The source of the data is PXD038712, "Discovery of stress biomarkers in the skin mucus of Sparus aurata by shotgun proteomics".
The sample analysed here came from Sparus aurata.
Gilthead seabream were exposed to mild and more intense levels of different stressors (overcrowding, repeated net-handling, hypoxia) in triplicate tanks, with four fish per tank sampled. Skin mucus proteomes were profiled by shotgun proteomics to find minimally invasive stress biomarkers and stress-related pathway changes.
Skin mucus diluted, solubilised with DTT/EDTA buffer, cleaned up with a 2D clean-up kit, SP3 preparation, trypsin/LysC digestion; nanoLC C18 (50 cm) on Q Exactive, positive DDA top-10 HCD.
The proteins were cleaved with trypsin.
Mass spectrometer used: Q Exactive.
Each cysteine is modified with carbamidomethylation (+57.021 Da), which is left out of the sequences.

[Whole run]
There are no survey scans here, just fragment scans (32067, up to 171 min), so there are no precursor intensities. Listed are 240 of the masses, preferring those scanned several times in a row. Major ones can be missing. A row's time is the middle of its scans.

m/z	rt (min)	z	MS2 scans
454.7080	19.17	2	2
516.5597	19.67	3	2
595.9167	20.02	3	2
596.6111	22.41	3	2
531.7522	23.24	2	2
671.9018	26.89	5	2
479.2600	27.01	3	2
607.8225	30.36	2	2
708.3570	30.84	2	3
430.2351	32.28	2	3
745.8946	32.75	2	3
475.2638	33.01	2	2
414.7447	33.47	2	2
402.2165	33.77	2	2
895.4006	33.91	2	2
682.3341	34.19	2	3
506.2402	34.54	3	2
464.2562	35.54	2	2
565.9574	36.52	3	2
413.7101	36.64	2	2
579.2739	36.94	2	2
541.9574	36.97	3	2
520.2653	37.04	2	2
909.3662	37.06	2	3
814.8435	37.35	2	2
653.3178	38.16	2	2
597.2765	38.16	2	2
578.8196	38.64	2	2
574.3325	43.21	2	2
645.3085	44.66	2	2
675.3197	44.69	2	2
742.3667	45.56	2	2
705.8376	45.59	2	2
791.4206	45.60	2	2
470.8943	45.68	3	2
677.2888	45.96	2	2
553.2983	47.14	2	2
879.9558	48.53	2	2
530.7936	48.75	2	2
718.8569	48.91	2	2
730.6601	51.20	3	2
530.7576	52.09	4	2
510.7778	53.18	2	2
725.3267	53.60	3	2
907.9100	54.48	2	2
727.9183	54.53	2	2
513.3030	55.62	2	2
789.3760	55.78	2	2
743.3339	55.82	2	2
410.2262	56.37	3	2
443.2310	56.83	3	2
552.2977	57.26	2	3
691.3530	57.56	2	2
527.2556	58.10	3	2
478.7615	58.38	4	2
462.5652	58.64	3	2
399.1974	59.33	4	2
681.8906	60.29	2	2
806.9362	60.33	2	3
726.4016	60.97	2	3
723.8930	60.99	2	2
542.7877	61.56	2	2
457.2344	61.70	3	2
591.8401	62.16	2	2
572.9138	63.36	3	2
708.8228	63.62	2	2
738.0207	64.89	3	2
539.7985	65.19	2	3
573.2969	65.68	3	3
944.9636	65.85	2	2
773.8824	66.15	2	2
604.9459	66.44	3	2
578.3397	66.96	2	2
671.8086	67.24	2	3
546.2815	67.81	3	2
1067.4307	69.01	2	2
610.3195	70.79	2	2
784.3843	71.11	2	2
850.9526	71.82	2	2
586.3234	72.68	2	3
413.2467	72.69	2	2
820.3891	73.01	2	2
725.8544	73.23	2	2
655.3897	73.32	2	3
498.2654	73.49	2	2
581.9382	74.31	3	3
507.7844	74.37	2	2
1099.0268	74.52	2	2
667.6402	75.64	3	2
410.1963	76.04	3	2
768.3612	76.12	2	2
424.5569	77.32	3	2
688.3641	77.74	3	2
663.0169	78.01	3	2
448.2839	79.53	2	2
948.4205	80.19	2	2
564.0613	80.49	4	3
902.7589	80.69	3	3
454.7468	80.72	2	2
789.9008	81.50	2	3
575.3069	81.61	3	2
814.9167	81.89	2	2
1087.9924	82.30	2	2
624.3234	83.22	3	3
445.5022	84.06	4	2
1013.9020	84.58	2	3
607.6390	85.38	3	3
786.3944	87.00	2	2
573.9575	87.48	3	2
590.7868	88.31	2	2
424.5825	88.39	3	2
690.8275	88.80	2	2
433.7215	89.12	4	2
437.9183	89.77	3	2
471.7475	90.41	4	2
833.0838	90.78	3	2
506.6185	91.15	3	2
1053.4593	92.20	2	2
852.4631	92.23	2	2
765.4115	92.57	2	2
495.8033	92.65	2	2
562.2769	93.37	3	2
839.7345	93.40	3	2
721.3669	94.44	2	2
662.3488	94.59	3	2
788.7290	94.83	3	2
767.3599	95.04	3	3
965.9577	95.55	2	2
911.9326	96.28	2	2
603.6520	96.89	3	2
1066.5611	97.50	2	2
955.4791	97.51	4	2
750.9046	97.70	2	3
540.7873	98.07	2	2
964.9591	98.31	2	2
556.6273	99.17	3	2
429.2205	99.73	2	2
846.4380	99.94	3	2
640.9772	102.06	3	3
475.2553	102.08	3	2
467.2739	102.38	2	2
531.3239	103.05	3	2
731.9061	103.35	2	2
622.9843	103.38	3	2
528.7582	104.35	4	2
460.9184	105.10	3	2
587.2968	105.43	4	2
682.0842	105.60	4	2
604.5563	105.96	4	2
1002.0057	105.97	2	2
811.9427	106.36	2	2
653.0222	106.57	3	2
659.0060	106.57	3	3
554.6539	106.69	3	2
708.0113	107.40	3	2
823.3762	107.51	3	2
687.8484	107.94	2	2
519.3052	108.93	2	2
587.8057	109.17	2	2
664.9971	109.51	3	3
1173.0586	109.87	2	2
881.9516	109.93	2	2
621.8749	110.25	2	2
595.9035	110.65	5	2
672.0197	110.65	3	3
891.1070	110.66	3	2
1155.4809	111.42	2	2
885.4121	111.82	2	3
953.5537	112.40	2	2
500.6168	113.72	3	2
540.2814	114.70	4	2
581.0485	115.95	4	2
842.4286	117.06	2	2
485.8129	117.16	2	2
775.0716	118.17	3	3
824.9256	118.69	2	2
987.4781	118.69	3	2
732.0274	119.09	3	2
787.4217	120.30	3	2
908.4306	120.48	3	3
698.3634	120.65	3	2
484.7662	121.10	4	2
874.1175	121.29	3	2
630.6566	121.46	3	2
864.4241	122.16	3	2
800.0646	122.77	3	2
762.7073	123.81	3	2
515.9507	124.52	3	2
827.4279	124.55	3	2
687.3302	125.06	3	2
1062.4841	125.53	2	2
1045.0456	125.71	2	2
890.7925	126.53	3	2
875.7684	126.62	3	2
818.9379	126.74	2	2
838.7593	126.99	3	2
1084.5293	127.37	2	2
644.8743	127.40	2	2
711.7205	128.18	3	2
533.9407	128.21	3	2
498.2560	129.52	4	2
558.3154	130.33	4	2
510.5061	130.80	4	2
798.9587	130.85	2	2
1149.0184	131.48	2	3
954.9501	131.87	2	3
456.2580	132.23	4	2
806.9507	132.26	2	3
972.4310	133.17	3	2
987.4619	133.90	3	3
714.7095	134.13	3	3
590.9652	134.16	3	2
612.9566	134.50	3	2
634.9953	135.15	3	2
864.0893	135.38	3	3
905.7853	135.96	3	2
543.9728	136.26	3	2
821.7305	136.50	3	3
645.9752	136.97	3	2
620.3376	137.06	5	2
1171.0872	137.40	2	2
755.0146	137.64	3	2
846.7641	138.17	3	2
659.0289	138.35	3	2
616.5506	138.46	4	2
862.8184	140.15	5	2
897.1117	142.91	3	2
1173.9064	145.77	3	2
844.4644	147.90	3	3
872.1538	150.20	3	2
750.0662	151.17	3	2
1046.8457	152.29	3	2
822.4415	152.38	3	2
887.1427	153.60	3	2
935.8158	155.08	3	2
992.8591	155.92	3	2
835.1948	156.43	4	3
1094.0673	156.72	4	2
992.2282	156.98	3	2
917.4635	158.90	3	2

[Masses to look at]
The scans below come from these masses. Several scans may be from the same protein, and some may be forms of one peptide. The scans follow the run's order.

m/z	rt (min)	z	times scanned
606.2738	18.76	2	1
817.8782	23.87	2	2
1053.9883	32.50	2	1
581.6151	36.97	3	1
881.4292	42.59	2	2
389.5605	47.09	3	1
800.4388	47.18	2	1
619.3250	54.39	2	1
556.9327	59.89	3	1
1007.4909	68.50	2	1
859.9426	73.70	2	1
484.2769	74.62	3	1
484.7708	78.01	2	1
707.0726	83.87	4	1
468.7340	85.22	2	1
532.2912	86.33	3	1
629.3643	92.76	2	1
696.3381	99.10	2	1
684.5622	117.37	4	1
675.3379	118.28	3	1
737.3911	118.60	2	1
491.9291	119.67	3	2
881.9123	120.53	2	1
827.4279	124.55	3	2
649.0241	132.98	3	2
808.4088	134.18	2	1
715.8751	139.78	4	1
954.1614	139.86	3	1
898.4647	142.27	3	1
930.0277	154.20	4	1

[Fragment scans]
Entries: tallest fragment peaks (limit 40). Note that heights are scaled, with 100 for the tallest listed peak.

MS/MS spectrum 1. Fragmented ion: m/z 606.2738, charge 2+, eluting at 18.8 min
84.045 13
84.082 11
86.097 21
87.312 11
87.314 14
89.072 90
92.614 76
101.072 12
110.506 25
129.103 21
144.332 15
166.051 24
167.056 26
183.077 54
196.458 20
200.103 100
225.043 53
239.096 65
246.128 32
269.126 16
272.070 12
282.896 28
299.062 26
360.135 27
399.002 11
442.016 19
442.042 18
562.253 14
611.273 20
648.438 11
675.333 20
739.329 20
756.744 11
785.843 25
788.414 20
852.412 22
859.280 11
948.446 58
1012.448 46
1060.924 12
Proposed sequence: AQCIQEM[Oxidation]TSK
Estimated confidence: 90%
Alternative assignments: none found
Peak identities: imm. E-H2O at 84.045; imm. K-NH3 at 84.082; imm. L/I at 86.097; imm. Q at 101.072; y1-H2O at 129.103; b2-NH3 at 183.077; b2 at 200.103; b3 at 360.135; y5 at 611.273; y6-CH4SO at 675.333; y6 at 739.329; y7-CH4SO at 788.414; y7 at 852.412; y8-CH4SO at 948.446; y8 at 1012.448

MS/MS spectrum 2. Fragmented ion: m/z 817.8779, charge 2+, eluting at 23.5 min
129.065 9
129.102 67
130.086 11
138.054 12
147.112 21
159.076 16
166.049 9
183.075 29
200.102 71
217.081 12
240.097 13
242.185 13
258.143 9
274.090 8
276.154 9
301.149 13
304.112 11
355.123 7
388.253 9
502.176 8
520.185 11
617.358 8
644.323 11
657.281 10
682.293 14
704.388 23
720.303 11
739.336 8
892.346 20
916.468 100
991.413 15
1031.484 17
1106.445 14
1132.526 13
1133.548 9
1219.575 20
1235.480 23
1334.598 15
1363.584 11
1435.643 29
Proposed sequence: SALKEDVGDEGEEEK
Estimated confidence: 90%
Alternative assignments: none found
Peak identities: y1-H2O at 129.102; y1-NH3 at 130.086; y1 at 147.112; b2 at 159.076; y2-H2O at 258.143; y2 at 276.154; b6 at 644.323; y12²⁺ at 682.293; y6 at 720.303; y8 at 892.346; y9 at 991.413; y10 at 1106.445; y11 at 1235.480; y12 at 1363.584

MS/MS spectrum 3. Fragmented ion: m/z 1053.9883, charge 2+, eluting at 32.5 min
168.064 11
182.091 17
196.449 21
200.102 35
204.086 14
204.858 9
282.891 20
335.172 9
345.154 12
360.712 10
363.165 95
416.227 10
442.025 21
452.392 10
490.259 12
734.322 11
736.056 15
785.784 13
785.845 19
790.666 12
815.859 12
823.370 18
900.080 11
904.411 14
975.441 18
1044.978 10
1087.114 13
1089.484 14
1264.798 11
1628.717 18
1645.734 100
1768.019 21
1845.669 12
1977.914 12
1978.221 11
Proposed sequence: QAYVPASTEANAGQNDNAASK
Estimated confidence: 90%
Alternative assignments: none found
Peak identities: b2-H2O at 182.091; b2 at 200.102; a3 at 335.172; b3-H2O at 345.154; b3 at 363.165; y5 at 490.259; y17²⁺ at 823.370; y9 at 904.411; y10 at 975.441; prec-H2O²⁺ at 1044.978; y11 at 1089.484; y17-NH3 at 1628.717; y17 at 1645.734

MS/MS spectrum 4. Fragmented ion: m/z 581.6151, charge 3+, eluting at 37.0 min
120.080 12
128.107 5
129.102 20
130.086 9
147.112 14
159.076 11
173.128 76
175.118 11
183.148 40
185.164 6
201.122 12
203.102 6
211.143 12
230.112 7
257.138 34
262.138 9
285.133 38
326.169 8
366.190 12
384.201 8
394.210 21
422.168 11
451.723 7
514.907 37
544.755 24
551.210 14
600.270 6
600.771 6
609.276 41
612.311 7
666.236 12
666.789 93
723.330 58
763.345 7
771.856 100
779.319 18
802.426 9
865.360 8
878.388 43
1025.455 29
Proposed sequence: SIPLDEGEDEAQRQR
Estimated confidence: 99%
Alternative assignments: none found
Peak identities: a2 at 173.128; y1 at 175.118; internal-IP-CO at 183.148; b2 at 201.122; internal-IP at 211.143; internal-PLD at 326.169; y6²⁺ at 394.210; y7²⁺ at 451.723; y13³⁺ at 514.907; y9²⁺ at 544.755; y10-H2O²⁺ at 600.270; y10-H2O²⁺+i at 600.771; y10²⁺ at 609.276; y11²⁺ at 666.789; y12²⁺ at 723.330; y13-NH3²⁺ at 763.345; y13²⁺ at 771.856
Another precursor seems to contribute: HFVLDECDK (2+, m/z 581.76): y1 at 147.112; y2 at 262.138; b2 at 285.133; b3 at 384.201; y3 at 422.168; y4 at 551.210; b5 at 612.311; y5 at 666.236; y6 at 779.319; y7 at 878.388; y8 at 1025.455

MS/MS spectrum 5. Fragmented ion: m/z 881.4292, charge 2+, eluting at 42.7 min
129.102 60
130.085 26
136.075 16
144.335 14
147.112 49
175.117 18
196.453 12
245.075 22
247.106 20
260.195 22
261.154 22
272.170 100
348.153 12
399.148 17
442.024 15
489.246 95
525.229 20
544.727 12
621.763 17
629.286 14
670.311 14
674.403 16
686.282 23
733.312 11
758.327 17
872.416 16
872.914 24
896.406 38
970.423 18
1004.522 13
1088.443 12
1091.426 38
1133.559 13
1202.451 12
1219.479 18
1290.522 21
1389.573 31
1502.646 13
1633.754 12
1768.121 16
Proposed sequence: KGGQEEESQDATELLK
Estimated confidence: 90%
Alternative assignments: none found
Peak identities: y1-H2O at 129.102; y1-NH3 at 130.085; y1 at 147.112; y2 at 260.195; b10²⁺ at 544.727; b12-H2O²⁺ at 621.763; b6 at 629.286; y6 at 674.403; b13-H2O²⁺ at 686.282; b7 at 758.327; prec-H2O²⁺ at 872.416; prec-NH3²⁺ at 872.914; y9 at 1004.522; b10 at 1088.443; y10 at 1133.559; b13 at 1389.573; b14 at 1502.646; y15 at 1633.754

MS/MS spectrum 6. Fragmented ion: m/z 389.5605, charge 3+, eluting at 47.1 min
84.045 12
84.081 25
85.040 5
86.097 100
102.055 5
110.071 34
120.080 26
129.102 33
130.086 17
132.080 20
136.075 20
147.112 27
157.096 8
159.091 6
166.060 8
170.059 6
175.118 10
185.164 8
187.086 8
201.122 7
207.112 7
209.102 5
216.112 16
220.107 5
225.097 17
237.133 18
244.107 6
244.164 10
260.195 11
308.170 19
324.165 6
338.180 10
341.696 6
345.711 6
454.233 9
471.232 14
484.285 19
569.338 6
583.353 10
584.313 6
Proposed sequence: VHAYIVSHLK
Estimated confidence: 99%
Alternative assignments: none found
Peak identities: imm. K-NH3 at 84.081; imm. L/I at 86.097; imm. H at 110.071; y1-H2O at 129.102; y1-NH3 at 130.086; imm. Y at 136.075; y1 at 147.112; internal-HA at 209.102; internal-SH at 225.097; b2 at 237.133; y2 at 260.195; b3 at 308.170; internal-VSH at 324.165; internal-SHL at 338.180; b4 at 471.232; y4 at 484.285; y5 at 583.353; b5 at 584.313

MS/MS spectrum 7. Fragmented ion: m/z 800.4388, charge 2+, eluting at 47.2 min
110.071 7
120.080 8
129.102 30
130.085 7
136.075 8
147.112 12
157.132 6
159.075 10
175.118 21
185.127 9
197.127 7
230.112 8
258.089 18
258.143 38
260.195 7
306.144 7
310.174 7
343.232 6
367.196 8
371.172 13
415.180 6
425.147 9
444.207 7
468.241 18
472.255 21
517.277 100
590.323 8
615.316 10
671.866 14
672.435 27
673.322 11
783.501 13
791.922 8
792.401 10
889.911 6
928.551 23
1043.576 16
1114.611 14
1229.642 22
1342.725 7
Proposed sequence: TGVIDADKPISTQVR
Estimated confidence: 99%
Alternative assignments: none found
Peak identities: b2 at 159.075; y1 at 175.118; b3 at 258.143; internal-IDAD at 415.180; b5-H2O at 468.241; y5 at 590.323; y12²⁺ at 671.866; prec-NH3²⁺ at 791.922; y8 at 928.551; y9 at 1043.576; y10 at 1114.611; y11 at 1229.642; y12 at 1342.725

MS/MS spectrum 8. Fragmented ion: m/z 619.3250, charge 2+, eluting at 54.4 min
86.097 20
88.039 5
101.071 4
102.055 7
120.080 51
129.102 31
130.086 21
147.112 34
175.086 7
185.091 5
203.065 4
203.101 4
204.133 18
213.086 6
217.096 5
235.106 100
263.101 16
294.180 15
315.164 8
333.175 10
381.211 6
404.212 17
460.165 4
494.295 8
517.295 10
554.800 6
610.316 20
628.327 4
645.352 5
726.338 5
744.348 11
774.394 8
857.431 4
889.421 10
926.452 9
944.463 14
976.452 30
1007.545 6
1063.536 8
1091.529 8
Proposed sequence: ETLERDLSFK
Estimated confidence: 99%
Alternative assignments: none found
Peak identities: imm. L/I at 86.097; imm. D at 88.039; a1 at 102.055; imm. F at 120.080; y1-H2O at 129.102; y1-NH3 at 130.086; y1 at 147.112; a2 at 203.101; b2-H2O at 213.086; internal-SF-H2O at 217.096; internal-SF at 235.106; y2 at 294.180; b5²⁺ at 315.164; y3 at 381.211; y4 at 494.295; y9²⁺ at 554.800; prec-H2O²⁺ at 610.316; b6-H2O at 726.338; b6 at 744.348; b7 at 857.431; b8-H2O at 926.452; b8 at 944.463; y8 at 1007.545; a9 at 1063.536; b9 at 1091.529
Another precursor seems to contribute: DFSDEQLAEGK (2+, m/z 619.78): y2 at 204.133; b2 at 263.101; y3 at 333.175; y4 at 404.212; y5 at 517.295; y6 at 645.352; y7 at 774.394; y8 at 889.421; y9 at 976.452

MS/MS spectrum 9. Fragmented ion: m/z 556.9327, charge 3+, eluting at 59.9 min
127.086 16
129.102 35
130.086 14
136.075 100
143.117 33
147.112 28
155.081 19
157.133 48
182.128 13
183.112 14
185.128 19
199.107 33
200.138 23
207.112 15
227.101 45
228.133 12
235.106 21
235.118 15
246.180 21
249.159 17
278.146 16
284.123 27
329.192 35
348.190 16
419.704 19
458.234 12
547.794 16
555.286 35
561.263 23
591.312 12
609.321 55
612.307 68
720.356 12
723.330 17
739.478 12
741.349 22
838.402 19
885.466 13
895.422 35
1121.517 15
Proposed sequence: GLPHSACPEEMVDVK
Estimated confidence: 90%
Alternative assignments: none found
Peak identities: y1-H2O at 129.102; y1-NH3 at 130.086; a2 at 143.117; y1 at 147.112; y2 at 246.180; y5 at 591.312; y6 at 720.356

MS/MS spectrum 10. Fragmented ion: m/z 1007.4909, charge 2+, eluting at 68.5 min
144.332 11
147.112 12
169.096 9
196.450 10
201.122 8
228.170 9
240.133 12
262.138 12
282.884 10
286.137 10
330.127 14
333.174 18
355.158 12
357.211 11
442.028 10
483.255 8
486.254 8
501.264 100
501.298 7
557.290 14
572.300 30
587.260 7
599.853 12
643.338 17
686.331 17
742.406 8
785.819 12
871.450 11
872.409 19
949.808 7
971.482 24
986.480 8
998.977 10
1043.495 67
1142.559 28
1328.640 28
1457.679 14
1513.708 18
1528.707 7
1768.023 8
Proposed sequence: VKEEAEWVGDEVAAPAADK
Estimated confidence: 99%
Alternative assignments: none found
Peak identities: y1 at 147.112; internal-AP at 169.096; b2 at 228.170; internal-AAP at 240.133; y2 at 262.138; internal-EEA at 330.127; y3 at 333.174; internal-PAAD at 355.158; b3 at 357.211; y5-H2O at 483.255; b4 at 486.254; y5 at 501.264; b5 at 557.290; y6 at 572.300; y7 at 643.338; b6 at 686.331; y8 at 742.406; y9 at 871.450; b7 at 872.409; b8 at 971.482; y10 at 986.480; prec-NH3²⁺ at 998.977; y11 at 1043.495; y12 at 1142.559; y13 at 1328.640; y14 at 1457.679; b14 at 1513.708; y15 at 1528.707

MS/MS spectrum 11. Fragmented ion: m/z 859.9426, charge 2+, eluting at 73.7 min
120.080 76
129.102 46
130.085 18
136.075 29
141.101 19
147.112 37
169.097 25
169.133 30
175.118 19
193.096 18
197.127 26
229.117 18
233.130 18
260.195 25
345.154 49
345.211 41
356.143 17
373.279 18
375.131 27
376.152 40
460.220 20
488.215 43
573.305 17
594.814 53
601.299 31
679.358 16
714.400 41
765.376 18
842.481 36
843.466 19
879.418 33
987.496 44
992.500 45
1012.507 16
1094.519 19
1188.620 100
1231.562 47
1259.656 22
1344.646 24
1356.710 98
Proposed sequence: FSQPAPVINYEQPTK
Estimated confidence: 99%
Alternative assignments: none found
Peak identities: imm. F at 120.080; y1-H2O at 129.102; y1-NH3 at 130.085; imm. Y at 136.075; internal-PA-CO at 141.101; y1 at 147.112; internal-PA at 169.097; internal-PV-CO at 169.133; internal-PV at 197.127; b3-H2O at 345.154; y3 at 345.211; b4 at 460.220; y10²⁺ at 594.814; y6 at 765.376; y7 at 879.418; y8 at 992.500; y10 at 1188.620; y11 at 1259.656; y12 at 1356.710
Another precursor seems to contribute: VEM[Oxidation]IDEGSEPEEVIK (2+, m/z 860.40): b2 at 229.117; y2 at 260.195; b3 at 376.152; y6 at 714.400; y9 at 987.496; y11 at 1231.562; y12 at 1344.646

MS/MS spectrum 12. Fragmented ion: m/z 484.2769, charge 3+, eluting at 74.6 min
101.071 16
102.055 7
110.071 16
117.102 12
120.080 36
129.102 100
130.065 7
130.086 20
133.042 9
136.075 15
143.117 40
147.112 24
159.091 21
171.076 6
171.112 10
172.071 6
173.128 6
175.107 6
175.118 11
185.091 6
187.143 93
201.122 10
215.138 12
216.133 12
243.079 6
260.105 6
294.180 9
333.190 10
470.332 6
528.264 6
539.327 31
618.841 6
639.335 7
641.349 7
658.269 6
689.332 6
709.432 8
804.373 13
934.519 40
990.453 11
Proposed sequence: TLSSKPTSLELFK
Estimated confidence: 90%
Alternative assignments: none found
Peak identities: imm. E at 102.055; imm. F at 120.080; y1-H2O at 129.102; y1-NH3 at 130.086; y1 at 147.112; a2 at 187.143; b2 at 215.138; y2 at 294.180; internal-PTSLE at 528.264; y11²⁺ at 618.841; internal-PTSLEL at 641.349; y8 at 934.519

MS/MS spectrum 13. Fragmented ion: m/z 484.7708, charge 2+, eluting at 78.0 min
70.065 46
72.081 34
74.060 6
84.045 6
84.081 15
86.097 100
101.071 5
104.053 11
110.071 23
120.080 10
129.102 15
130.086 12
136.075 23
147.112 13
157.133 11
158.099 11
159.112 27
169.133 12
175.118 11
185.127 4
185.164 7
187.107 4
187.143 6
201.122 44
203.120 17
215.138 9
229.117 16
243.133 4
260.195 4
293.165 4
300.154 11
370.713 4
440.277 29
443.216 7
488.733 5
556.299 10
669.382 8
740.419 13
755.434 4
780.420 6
Proposed sequence: DIALLHMR
Estimated confidence: 99%
Alternative assignments: none found
Peak identities: imm. L/I at 86.097; imm. M at 104.053; imm. H at 110.071; internal-IA-CO at 157.133; y1 at 175.118; internal-IA at 185.127; a2 at 201.122; b2 at 229.117; b3 at 300.154; y6²⁺ at 370.713; y3 at 443.216; y4 at 556.299; y5 at 669.382; y6 at 740.419

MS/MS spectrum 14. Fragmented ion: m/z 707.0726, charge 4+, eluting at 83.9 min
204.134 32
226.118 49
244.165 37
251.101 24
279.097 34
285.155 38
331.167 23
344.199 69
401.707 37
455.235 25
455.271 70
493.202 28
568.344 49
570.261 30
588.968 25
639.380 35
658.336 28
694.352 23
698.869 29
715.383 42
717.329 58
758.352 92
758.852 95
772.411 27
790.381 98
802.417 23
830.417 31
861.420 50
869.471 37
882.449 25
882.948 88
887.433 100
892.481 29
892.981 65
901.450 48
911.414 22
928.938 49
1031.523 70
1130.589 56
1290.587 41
Proposed sequence: ALRNPYGDYDGSPQCTQALFDNHGK at M+1
Estimated confidence: 95%
Alternative assignments: none found
Peak identities: y2 at 204.134; y4 at 455.235; b4 at 455.271; y5 at 570.261; b6 at 715.383; y6 at 717.329; y13²⁺ at 758.352; y13²⁺+i at 758.852; b7 at 772.411; y7 at 830.417; b8 at 887.433; y8 at 901.450; y11 at 1290.587

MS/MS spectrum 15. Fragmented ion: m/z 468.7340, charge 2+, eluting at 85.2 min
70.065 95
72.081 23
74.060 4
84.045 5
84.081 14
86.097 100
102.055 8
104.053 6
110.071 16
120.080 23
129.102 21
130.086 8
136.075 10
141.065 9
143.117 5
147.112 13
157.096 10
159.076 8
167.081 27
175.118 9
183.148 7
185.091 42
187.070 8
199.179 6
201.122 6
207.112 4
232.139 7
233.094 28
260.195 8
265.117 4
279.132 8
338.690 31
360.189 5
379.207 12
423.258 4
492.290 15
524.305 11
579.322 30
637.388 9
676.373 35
Proposed sequence: EMPSLFGR
Estimated confidence: 99%
Alternative assignments: none found
Peak identities: imm. P at 70.065; imm. E-H2O at 84.045; imm. L/I at 86.097; a1 at 102.055; imm. M at 104.053; imm. F at 120.080; internal-PS-CO at 157.096; internal-PS-H2O at 167.081; y1 at 175.118; internal-PS at 185.091; internal-SL at 201.122; y2 at 232.139; a2 at 233.094; y6²⁺ at 338.690; y3 at 379.207; y4 at 492.290; y5 at 579.322; y6 at 676.373

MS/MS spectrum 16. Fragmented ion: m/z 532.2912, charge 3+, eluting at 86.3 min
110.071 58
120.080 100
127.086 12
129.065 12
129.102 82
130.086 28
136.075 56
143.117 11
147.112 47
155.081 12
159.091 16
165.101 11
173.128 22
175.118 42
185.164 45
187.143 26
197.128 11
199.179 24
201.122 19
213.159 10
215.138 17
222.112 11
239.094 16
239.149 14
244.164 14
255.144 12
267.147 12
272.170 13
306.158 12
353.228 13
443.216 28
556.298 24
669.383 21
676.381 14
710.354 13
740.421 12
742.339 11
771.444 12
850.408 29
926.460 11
Compared with scan 13, the neutral mass is about 626.32 Da heavier. Recurring here: scan 13's y1, y3, y4, y5 and y6. Moved by the same mass: scan 13's b3 to 926.460 (b8 here).
Proposed sequence: ENLNRDIALLHMR
Estimated confidence: 90%
Alternative assignments: none found
Peak identities: imm. H at 110.071; y1 at 175.118; y3²⁺ at 222.112; y2 at 306.158; y3 at 443.216; y4 at 556.298; y5 at 669.383; y11²⁺ at 676.381; y6 at 740.421; b6 at 742.339; b8 at 926.460

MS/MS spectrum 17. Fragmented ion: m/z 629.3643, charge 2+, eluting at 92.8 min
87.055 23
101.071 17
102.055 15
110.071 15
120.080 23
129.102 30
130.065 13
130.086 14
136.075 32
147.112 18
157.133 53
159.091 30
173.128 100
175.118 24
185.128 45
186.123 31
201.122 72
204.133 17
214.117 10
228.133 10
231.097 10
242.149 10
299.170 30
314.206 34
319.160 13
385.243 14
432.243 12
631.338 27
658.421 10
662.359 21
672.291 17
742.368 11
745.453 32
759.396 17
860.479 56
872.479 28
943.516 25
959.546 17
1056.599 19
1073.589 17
Proposed sequence: ALNVDSSGILLR
Estimated confidence: 99%
Alternative assignments: none found
Peak identities: imm. N at 87.055; a2 at 157.133; y1 at 175.118; b2 at 185.128; b3 at 299.170; y6 at 658.421; y7 at 745.453; y8 at 860.479; y9 at 959.546; y10 at 1073.589

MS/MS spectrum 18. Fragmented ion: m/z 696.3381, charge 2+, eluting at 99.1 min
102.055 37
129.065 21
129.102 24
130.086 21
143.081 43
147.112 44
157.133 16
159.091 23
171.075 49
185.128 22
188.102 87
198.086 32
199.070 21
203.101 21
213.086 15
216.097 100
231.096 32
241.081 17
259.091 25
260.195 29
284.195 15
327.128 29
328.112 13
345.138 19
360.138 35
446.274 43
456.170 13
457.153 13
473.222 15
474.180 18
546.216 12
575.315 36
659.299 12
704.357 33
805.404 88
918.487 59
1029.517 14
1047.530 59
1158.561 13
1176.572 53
Proposed sequence: NTEELTEEWLK
Estimated confidence: 99%
Alternative assignments: none found
Peak identities: imm. E at 102.055; y1-H2O at 129.102; y1-NH3 at 130.086; y1 at 147.112; imm. W at 159.091; a2 at 188.102; b2-H2O at 198.086; b2-NH3 at 199.070; internal-TE-CO at 203.101; internal-TE-H2O at 213.086; b2 at 216.097; internal-TE at 231.096; internal-EE-H2O at 241.081; internal-EE at 259.091; y2 at 260.195; b3-H2O at 327.128; b3-NH3 at 328.112; b3 at 345.138; internal-TEE at 360.138; y3 at 446.274; b4-H2O at 456.170; b4-NH3 at 457.153; internal-TEEL at 473.222; b4 at 474.180; internal-TEEW at 546.216; y4 at 575.315; y5 at 704.357; y6 at 805.404; y7 at 918.487; y8-H2O at 1029.517; y8 at 1047.530; y9-H2O at 1158.561; y9 at 1176.572

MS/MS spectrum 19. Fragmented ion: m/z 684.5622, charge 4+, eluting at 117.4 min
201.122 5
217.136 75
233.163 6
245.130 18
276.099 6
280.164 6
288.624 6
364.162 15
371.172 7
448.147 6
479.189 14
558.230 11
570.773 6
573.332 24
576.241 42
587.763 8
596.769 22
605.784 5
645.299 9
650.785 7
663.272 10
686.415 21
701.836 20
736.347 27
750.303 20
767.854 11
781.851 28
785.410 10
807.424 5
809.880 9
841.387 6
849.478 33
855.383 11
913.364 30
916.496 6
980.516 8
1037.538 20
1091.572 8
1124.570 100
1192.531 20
Proposed sequence: YVHDDGRVSYPLCFIYSSPN[Deamidated]GCK
Estimated confidence: 99%
Alternative assignments: none found
Peak identities: b2-H2O at 245.130; y5²⁺ at 288.624; y3 at 364.162; internal-PLC at 371.172; y4 at 479.189; y5 at 576.241; b10-H2O²⁺ at 587.763; b10²⁺ at 596.769; b11²⁺ at 645.299; y6 at 663.272; b12²⁺ at 701.836; y7 at 750.303; b13²⁺ at 781.851; b14²⁺ at 855.383; y8 at 913.364; b10 at 1192.531

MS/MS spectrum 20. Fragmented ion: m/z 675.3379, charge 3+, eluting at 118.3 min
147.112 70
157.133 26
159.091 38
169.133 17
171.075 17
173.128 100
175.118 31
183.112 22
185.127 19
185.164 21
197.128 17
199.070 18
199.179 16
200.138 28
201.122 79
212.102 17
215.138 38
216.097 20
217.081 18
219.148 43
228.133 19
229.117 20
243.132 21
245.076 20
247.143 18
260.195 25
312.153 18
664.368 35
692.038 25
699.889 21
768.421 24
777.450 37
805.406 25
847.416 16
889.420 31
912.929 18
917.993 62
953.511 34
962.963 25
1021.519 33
Relative to scan 18, the neutral mass is about 632.33 Da heavier. Shared peaks include scan 18's y1, y2 and y6.
Proposed sequence: VFETRNTEELTEEWLK
Estimated confidence: 90%
Alternative assignments: none found
Peak identities: y1 at 147.112; imm. W at 159.091; a2 at 219.148; b2 at 247.143; y2 at 260.195; y6 at 805.406; y15²⁺ at 962.963

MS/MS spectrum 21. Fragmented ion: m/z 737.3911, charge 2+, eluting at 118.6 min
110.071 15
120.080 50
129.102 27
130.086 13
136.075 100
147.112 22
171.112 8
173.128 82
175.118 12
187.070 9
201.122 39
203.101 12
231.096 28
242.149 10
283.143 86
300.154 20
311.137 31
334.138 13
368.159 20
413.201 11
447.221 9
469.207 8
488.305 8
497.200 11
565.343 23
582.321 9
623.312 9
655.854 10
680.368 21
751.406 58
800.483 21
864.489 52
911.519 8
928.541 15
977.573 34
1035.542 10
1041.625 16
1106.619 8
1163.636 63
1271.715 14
Proposed sequence: YFGELLADVYRK
Estimated confidence: 99%
Alternative assignments: none found
Peak identities: imm. F at 120.080; y1-H2O at 129.102; y1-NH3 at 130.086; imm. Y at 136.075; y1 at 147.112; internal-GE at 187.070; a2 at 283.143; internal-GEL at 300.154; b2 at 311.137; internal-FGE at 334.138; b3 at 368.159; internal-FGEL at 447.221; a4 at 469.207; b4 at 497.200; y4 at 565.343; y10²⁺ at 582.321; y11²⁺ at 655.854; y5 at 680.368; y6 at 751.406; y7 at 864.489; y8 at 977.573; y9 at 1106.619; y10 at 1163.636
Another precursor seems to contribute: TVTELQAQLDLLK (2+, m/z 736.42): b2 at 201.122; y4 at 488.305; y7 at 800.483; y8 at 928.541; y9 at 1041.625; y11 at 1271.715

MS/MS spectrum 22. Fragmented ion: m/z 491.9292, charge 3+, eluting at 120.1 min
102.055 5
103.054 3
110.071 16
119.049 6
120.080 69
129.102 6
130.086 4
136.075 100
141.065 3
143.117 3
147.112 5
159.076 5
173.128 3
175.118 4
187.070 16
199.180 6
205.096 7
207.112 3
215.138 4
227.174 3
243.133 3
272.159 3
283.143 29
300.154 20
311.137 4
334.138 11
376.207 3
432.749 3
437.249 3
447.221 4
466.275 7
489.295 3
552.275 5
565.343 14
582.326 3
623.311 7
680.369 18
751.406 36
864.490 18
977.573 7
The same neutral mass as scan 21, at another charge. Recurring here: scan 21's b2, y1, y4, y5, y6, y7, y8 and y10²⁺.
Proposed sequence: YFGELLADVYRK
Estimated confidence: 99%
Alternative assignments: none found
Peak identities: imm. E at 102.055; imm. F at 120.080; y1-H2O at 129.102; y1-NH3 at 130.086; imm. Y at 136.075; y1 at 147.112; internal-GE-CO at 159.076; internal-GE at 187.070; internal-LL-CO at 199.180; internal-FG at 205.096; internal-EL-CO at 215.138; internal-LL at 227.174; internal-EL at 243.133; a2 at 283.143; internal-GEL at 300.154; b2 at 311.137; internal-FGE at 334.138; y6²⁺ at 376.207; y7²⁺ at 432.749; internal-FGEL at 447.221; y3 at 466.275; y8²⁺ at 489.295; y4 at 565.343; y10²⁺ at 582.326; y5 at 680.369; y6 at 751.406; y7 at 864.490; y8 at 977.573

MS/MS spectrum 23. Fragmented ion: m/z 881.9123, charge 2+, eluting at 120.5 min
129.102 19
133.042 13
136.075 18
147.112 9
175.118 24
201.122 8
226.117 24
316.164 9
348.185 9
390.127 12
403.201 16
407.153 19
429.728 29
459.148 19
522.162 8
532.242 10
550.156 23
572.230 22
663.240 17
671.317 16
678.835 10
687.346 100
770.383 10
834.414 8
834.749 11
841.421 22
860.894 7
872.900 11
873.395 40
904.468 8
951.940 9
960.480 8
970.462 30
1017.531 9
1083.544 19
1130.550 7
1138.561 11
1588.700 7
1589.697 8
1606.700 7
Proposed sequence: [Gln->pyro-Glu]-QYDCLLEAVRENNR
Estimated confidence: 99%
Alternative assignments: none found
Peak identities: imm. C(cam) at 133.042; imm. Y at 136.075; y1 at 175.118; b3 at 390.127; y3 at 403.201; y7²⁺ at 429.728; a4 at 522.162; y4 at 532.242; b4 at 550.156; b5 at 663.240; y5-NH3 at 671.317; y11-NH3²⁺ at 678.835; y11²⁺ at 687.346; y6-NH3 at 770.383; y7-NH3 at 841.421; prec-H2O²⁺ at 872.900; prec-NH3²⁺ at 873.395; y8-NH3 at 970.462; y9-NH3 at 1083.544; b13 at 1588.700; b13+i at 1589.697

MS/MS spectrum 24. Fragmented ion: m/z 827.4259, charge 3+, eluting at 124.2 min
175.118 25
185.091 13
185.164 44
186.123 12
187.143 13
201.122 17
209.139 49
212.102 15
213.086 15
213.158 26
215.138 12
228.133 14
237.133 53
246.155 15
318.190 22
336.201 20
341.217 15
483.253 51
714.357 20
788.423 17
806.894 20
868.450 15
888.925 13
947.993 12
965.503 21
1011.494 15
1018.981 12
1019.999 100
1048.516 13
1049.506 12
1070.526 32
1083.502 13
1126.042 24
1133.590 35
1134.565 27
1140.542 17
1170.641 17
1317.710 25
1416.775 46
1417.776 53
Proposed sequence: LVQTPLTDRCYLTMTQALEAR
Estimated confidence: 90%
Alternative assignments: none found
Peak identities: y1 at 175.118; a2 at 185.164; internal-LT-CO at 187.143; b2 at 213.158; internal-LT at 215.138; internal-VQ at 228.133; y2 at 246.155; b3 at 341.217; y7 at 788.423; y13²⁺ at 806.894; b15-NH3²⁺ at 888.925; y17-NH3²⁺ at 1011.494; y17²⁺ at 1019.999; y18²⁺ at 1070.526; y19-NH3²⁺ at 1126.042; y10 at 1133.590

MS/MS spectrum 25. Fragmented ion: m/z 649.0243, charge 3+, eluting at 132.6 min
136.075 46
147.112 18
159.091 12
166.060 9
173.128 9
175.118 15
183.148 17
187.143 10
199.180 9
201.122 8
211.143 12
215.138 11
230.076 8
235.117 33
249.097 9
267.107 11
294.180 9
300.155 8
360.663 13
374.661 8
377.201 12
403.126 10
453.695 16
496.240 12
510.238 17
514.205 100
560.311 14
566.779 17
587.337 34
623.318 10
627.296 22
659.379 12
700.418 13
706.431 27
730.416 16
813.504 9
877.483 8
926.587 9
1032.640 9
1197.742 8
Proposed sequence: unidentified

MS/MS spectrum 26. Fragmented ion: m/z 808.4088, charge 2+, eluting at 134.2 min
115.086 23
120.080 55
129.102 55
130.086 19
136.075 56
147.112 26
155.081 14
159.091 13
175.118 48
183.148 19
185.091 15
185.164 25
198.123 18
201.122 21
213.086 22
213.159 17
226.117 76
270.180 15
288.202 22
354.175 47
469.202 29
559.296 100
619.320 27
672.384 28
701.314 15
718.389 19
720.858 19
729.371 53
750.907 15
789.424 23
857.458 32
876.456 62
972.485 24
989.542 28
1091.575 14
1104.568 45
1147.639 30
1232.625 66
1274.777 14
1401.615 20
Proposed sequence: unidentified

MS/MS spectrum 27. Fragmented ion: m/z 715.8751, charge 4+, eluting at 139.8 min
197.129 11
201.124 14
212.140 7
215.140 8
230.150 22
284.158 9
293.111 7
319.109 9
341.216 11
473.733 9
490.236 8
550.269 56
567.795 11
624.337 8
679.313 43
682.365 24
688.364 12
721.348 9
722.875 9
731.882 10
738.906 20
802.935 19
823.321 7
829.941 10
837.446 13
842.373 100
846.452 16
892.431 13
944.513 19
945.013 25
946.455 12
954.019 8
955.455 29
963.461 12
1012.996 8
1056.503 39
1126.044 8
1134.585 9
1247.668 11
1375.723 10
Proposed sequence: TKPVAGNLRPEEALQSLTIYEGNFGR
Estimated confidence: 90%
Alternative assignments: none found
Peak identities: internal-PV at 197.129; internal-SL at 201.124; b2-H2O at 212.140; internal-LT at 215.140; b2 at 230.150; internal-YE at 293.111; y5 at 550.269; y6 at 679.313; b13²⁺ at 682.365; b14²⁺ at 738.906; b15²⁺ at 802.935; b16-H2O²⁺ at 837.446; y7 at 842.373; b16²⁺ at 846.452; b18-H2O²⁺ at 944.513; b18-H2O²⁺+i at 945.013; y8 at 955.455; y9 at 1056.503

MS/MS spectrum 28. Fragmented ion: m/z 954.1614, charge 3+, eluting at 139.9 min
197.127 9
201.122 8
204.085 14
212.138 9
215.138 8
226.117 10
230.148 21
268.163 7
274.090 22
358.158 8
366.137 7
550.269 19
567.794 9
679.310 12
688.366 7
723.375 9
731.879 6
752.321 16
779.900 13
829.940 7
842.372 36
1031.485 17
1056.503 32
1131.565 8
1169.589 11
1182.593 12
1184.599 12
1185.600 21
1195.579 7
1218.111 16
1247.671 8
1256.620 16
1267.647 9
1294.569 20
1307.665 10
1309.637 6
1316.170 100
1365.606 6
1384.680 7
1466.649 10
Same neutral mass as scan 27, in a different charge state and at about the same time. Shared peaks include scan 27's b2, y5, y6, y7 and y9.
Proposed sequence: TKPVAGNLRPEEALQSLTIYEGNFGR
Estimated confidence: 90%
Alternative assignments: none found
Peak identities: internal-PV at 197.127; internal-SL at 201.122; b2-H2O at 212.138; internal-LT at 215.138; b2 at 230.148; internal-PVA at 268.163; y5 at 550.269; y6 at 679.310; y7 at 842.372; y9 at 1056.503; y10 at 1169.589; y21²⁺ at 1182.593; y22²⁺ at 1218.111; y11 at 1256.620; y23²⁺ at 1267.647; y24-NH3²⁺ at 1307.665; y24²⁺ at 1316.170; y12 at 1384.680

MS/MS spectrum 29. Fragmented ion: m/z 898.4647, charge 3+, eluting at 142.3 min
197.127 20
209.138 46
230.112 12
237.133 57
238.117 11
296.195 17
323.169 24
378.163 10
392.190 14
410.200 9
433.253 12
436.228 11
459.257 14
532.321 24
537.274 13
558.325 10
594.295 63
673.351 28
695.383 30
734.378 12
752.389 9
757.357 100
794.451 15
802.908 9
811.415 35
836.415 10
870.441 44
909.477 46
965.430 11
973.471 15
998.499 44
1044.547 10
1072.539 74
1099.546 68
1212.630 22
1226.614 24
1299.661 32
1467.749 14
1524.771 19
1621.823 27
Proposed sequence: HVPVVYVDYPGPASLTQIYGTFNR
Estimated confidence: 99%
Alternative assignments: none found
Peak identities: internal-VP at 197.127; a2 at 209.138; internal-TQ at 230.112; b2 at 237.133; internal-VPV at 296.195; internal-PGPA at 323.169; internal-YVD at 378.163; internal-PGPAS at 410.200; b4 at 433.253; y3 at 436.228; internal-PVVY at 459.257; b5 at 532.321; y4 at 537.274; internal-PVVYV at 558.325; y5 at 594.295; internal-PVVYVD at 673.351; b6 at 695.383; y13²⁺ at 734.378; y6 at 757.357; b7 at 794.451; y15-NH3²⁺ at 802.908; y15²⁺ at 811.415; y7 at 870.441; b8 at 909.477; y8 at 998.499; a9 at 1044.547; b9 at 1072.539; y9 at 1099.546; y10 at 1212.630; b11 at 1226.614; y11 at 1299.661; y13 at 1467.749; y14 at 1524.771; y15 at 1621.823

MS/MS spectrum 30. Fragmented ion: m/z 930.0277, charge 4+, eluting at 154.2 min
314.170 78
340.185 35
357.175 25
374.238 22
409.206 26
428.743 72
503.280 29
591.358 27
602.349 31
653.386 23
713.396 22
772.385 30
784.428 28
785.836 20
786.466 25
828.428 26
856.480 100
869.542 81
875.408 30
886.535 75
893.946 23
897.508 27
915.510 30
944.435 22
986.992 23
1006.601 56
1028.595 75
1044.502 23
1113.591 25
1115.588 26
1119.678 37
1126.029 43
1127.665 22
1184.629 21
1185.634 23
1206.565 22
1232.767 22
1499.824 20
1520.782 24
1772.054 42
Proposed sequence: IAELEMGLLHLQQNIEIPEISLLIHPIITNIAK
Estimated confidence: 60%
Alternative assignments: none found
Peak identities: b3 at 314.170; internal-EIP at 340.185; internal-NIE at 357.175; y16³⁺ at 591.358; internal-PEISLL at 653.386; y8 at 869.542; y16²⁺ at 886.535; y9 at 1006.601; y10 at 1119.678; y11 at 1232.767; y16 at 1772.054

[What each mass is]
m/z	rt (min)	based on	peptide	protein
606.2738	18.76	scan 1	AQCIQEM[Oxidation]TSK	SEPTIN5
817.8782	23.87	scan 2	SALKEDVGDEGEEEK	DYNC1H1
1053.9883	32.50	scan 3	QAYVPASTEANAGQNDNAASK	RBM5
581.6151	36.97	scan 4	SIPLDEGEDEAQRQR	DYNC1H1
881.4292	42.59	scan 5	KGGQEEESQDATELLK	ABCF1
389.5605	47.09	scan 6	VHAYIVSHLK	ehd4
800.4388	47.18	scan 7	TGVIDADKPISTQVR	DYNC1H1
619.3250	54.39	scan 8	ETLERDLSFK	pof1b
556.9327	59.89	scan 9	GLPHSACPEEMVDVK	LYPLA1
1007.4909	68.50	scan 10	VKEEAEWVGDEVAAPAADK	ABCF1
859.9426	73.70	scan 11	FSQPAPVINYEQPTK	RBM5
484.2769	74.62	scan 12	TLSSKPTSLELFK	ELMO3
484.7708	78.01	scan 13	DIALLHMR	Prothrombin (A0A671UFW5)
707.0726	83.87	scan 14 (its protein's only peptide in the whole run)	ALRNPYGDYDGSPQCTQALFDNHGK at M+1	LANCL1 (rests on one peptide)
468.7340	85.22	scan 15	EMPSLFGR	ehd4
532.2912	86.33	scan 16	ENLNRDIALLHMR	Prothrombin (A0A671UFW5)
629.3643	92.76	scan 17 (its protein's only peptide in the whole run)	ALNVDSSGILLR	aifm4 (rests on one peptide)
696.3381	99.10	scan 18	NTEELTEEWLK	gmfg
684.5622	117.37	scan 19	YVHDDGRVSYPLCFIYSSPN[Deamidated]GCK	gmfg
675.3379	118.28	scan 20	VFETRNTEELTEEWLK	gmfg
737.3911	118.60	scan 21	YFGELLADVYRK	pof1b
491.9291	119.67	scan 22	YFGELLADVYRK	pof1b
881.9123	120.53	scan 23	[Gln->pyro-Glu]-QYDCLLEAVRENNR	pof1b
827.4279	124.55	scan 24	LVQTPLTDRCYLTMTQALEAR	DYNC1H1
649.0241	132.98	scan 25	unassigned	-
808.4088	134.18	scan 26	unassigned	-
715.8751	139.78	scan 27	TKPVAGNLRPEEALQSLTIYEGNFGR	DYNC1H1
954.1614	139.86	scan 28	TKPVAGNLRPEEALQSLTIYEGNFGR	DYNC1H1
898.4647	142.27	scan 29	HVPVVYVDYPGPASLTQIYGTFNR	DYNC1H1
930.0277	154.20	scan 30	IAELEMGLLHLQQNIEIPEISLLIHPIITNIAK (uncertain)	DYNC1H1, if the peptide is right

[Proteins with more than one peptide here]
- Scans 2, 4, 7, 24, 27, 28 and 29: 6 peptides of Cytoplasmic dynein 1 heavy chain 1 (DYNC1H1, A0A671V6I0). These scans cover residues 80-94, 120-134, 1262-1287, 1877-1897, 2381-2395 and 2726-2749 of its 4640 residues. Scan 30 may belong here too.
- Scans 3 and 11: 2 peptides of RNA binding motif protein 5 (RBM5, A0A671XPY2). These scans cover residues 529-549 and 752-766 of its 843 residues.
- Scans 5 and 10: 2 peptides of ATP-binding cassette sub-family F member 1 (ABCF1, A0A671U290). These scans cover residues 5-23 and 594-609 of its 851 residues.
- Scans 6 and 15: 2 peptides of EH-domain containing 4 (ehd4, A0A671V8X3). These scans cover residues 307-316 and 318-325 of its 546 residues.
- Scans 8, 21, 22 and 23: 3 peptides of POF1B helix-loop-helix domain-containing protein (pof1b, A0A671VT07). These scans cover residues 5-16, 110-119 and 125-138 of its 348 residues.
- Scans 13 and 16: 2 peptides of Prothrombin (f2, A0A671UFW5). These scans cover residues 464-476 of its 633 residues.
- Scans 18, 19 and 20: 3 peptides of Glia maturation factor (gmfg, A0A671UPP9). These scans cover residues 61-83 and 106-121 of its 128 residues.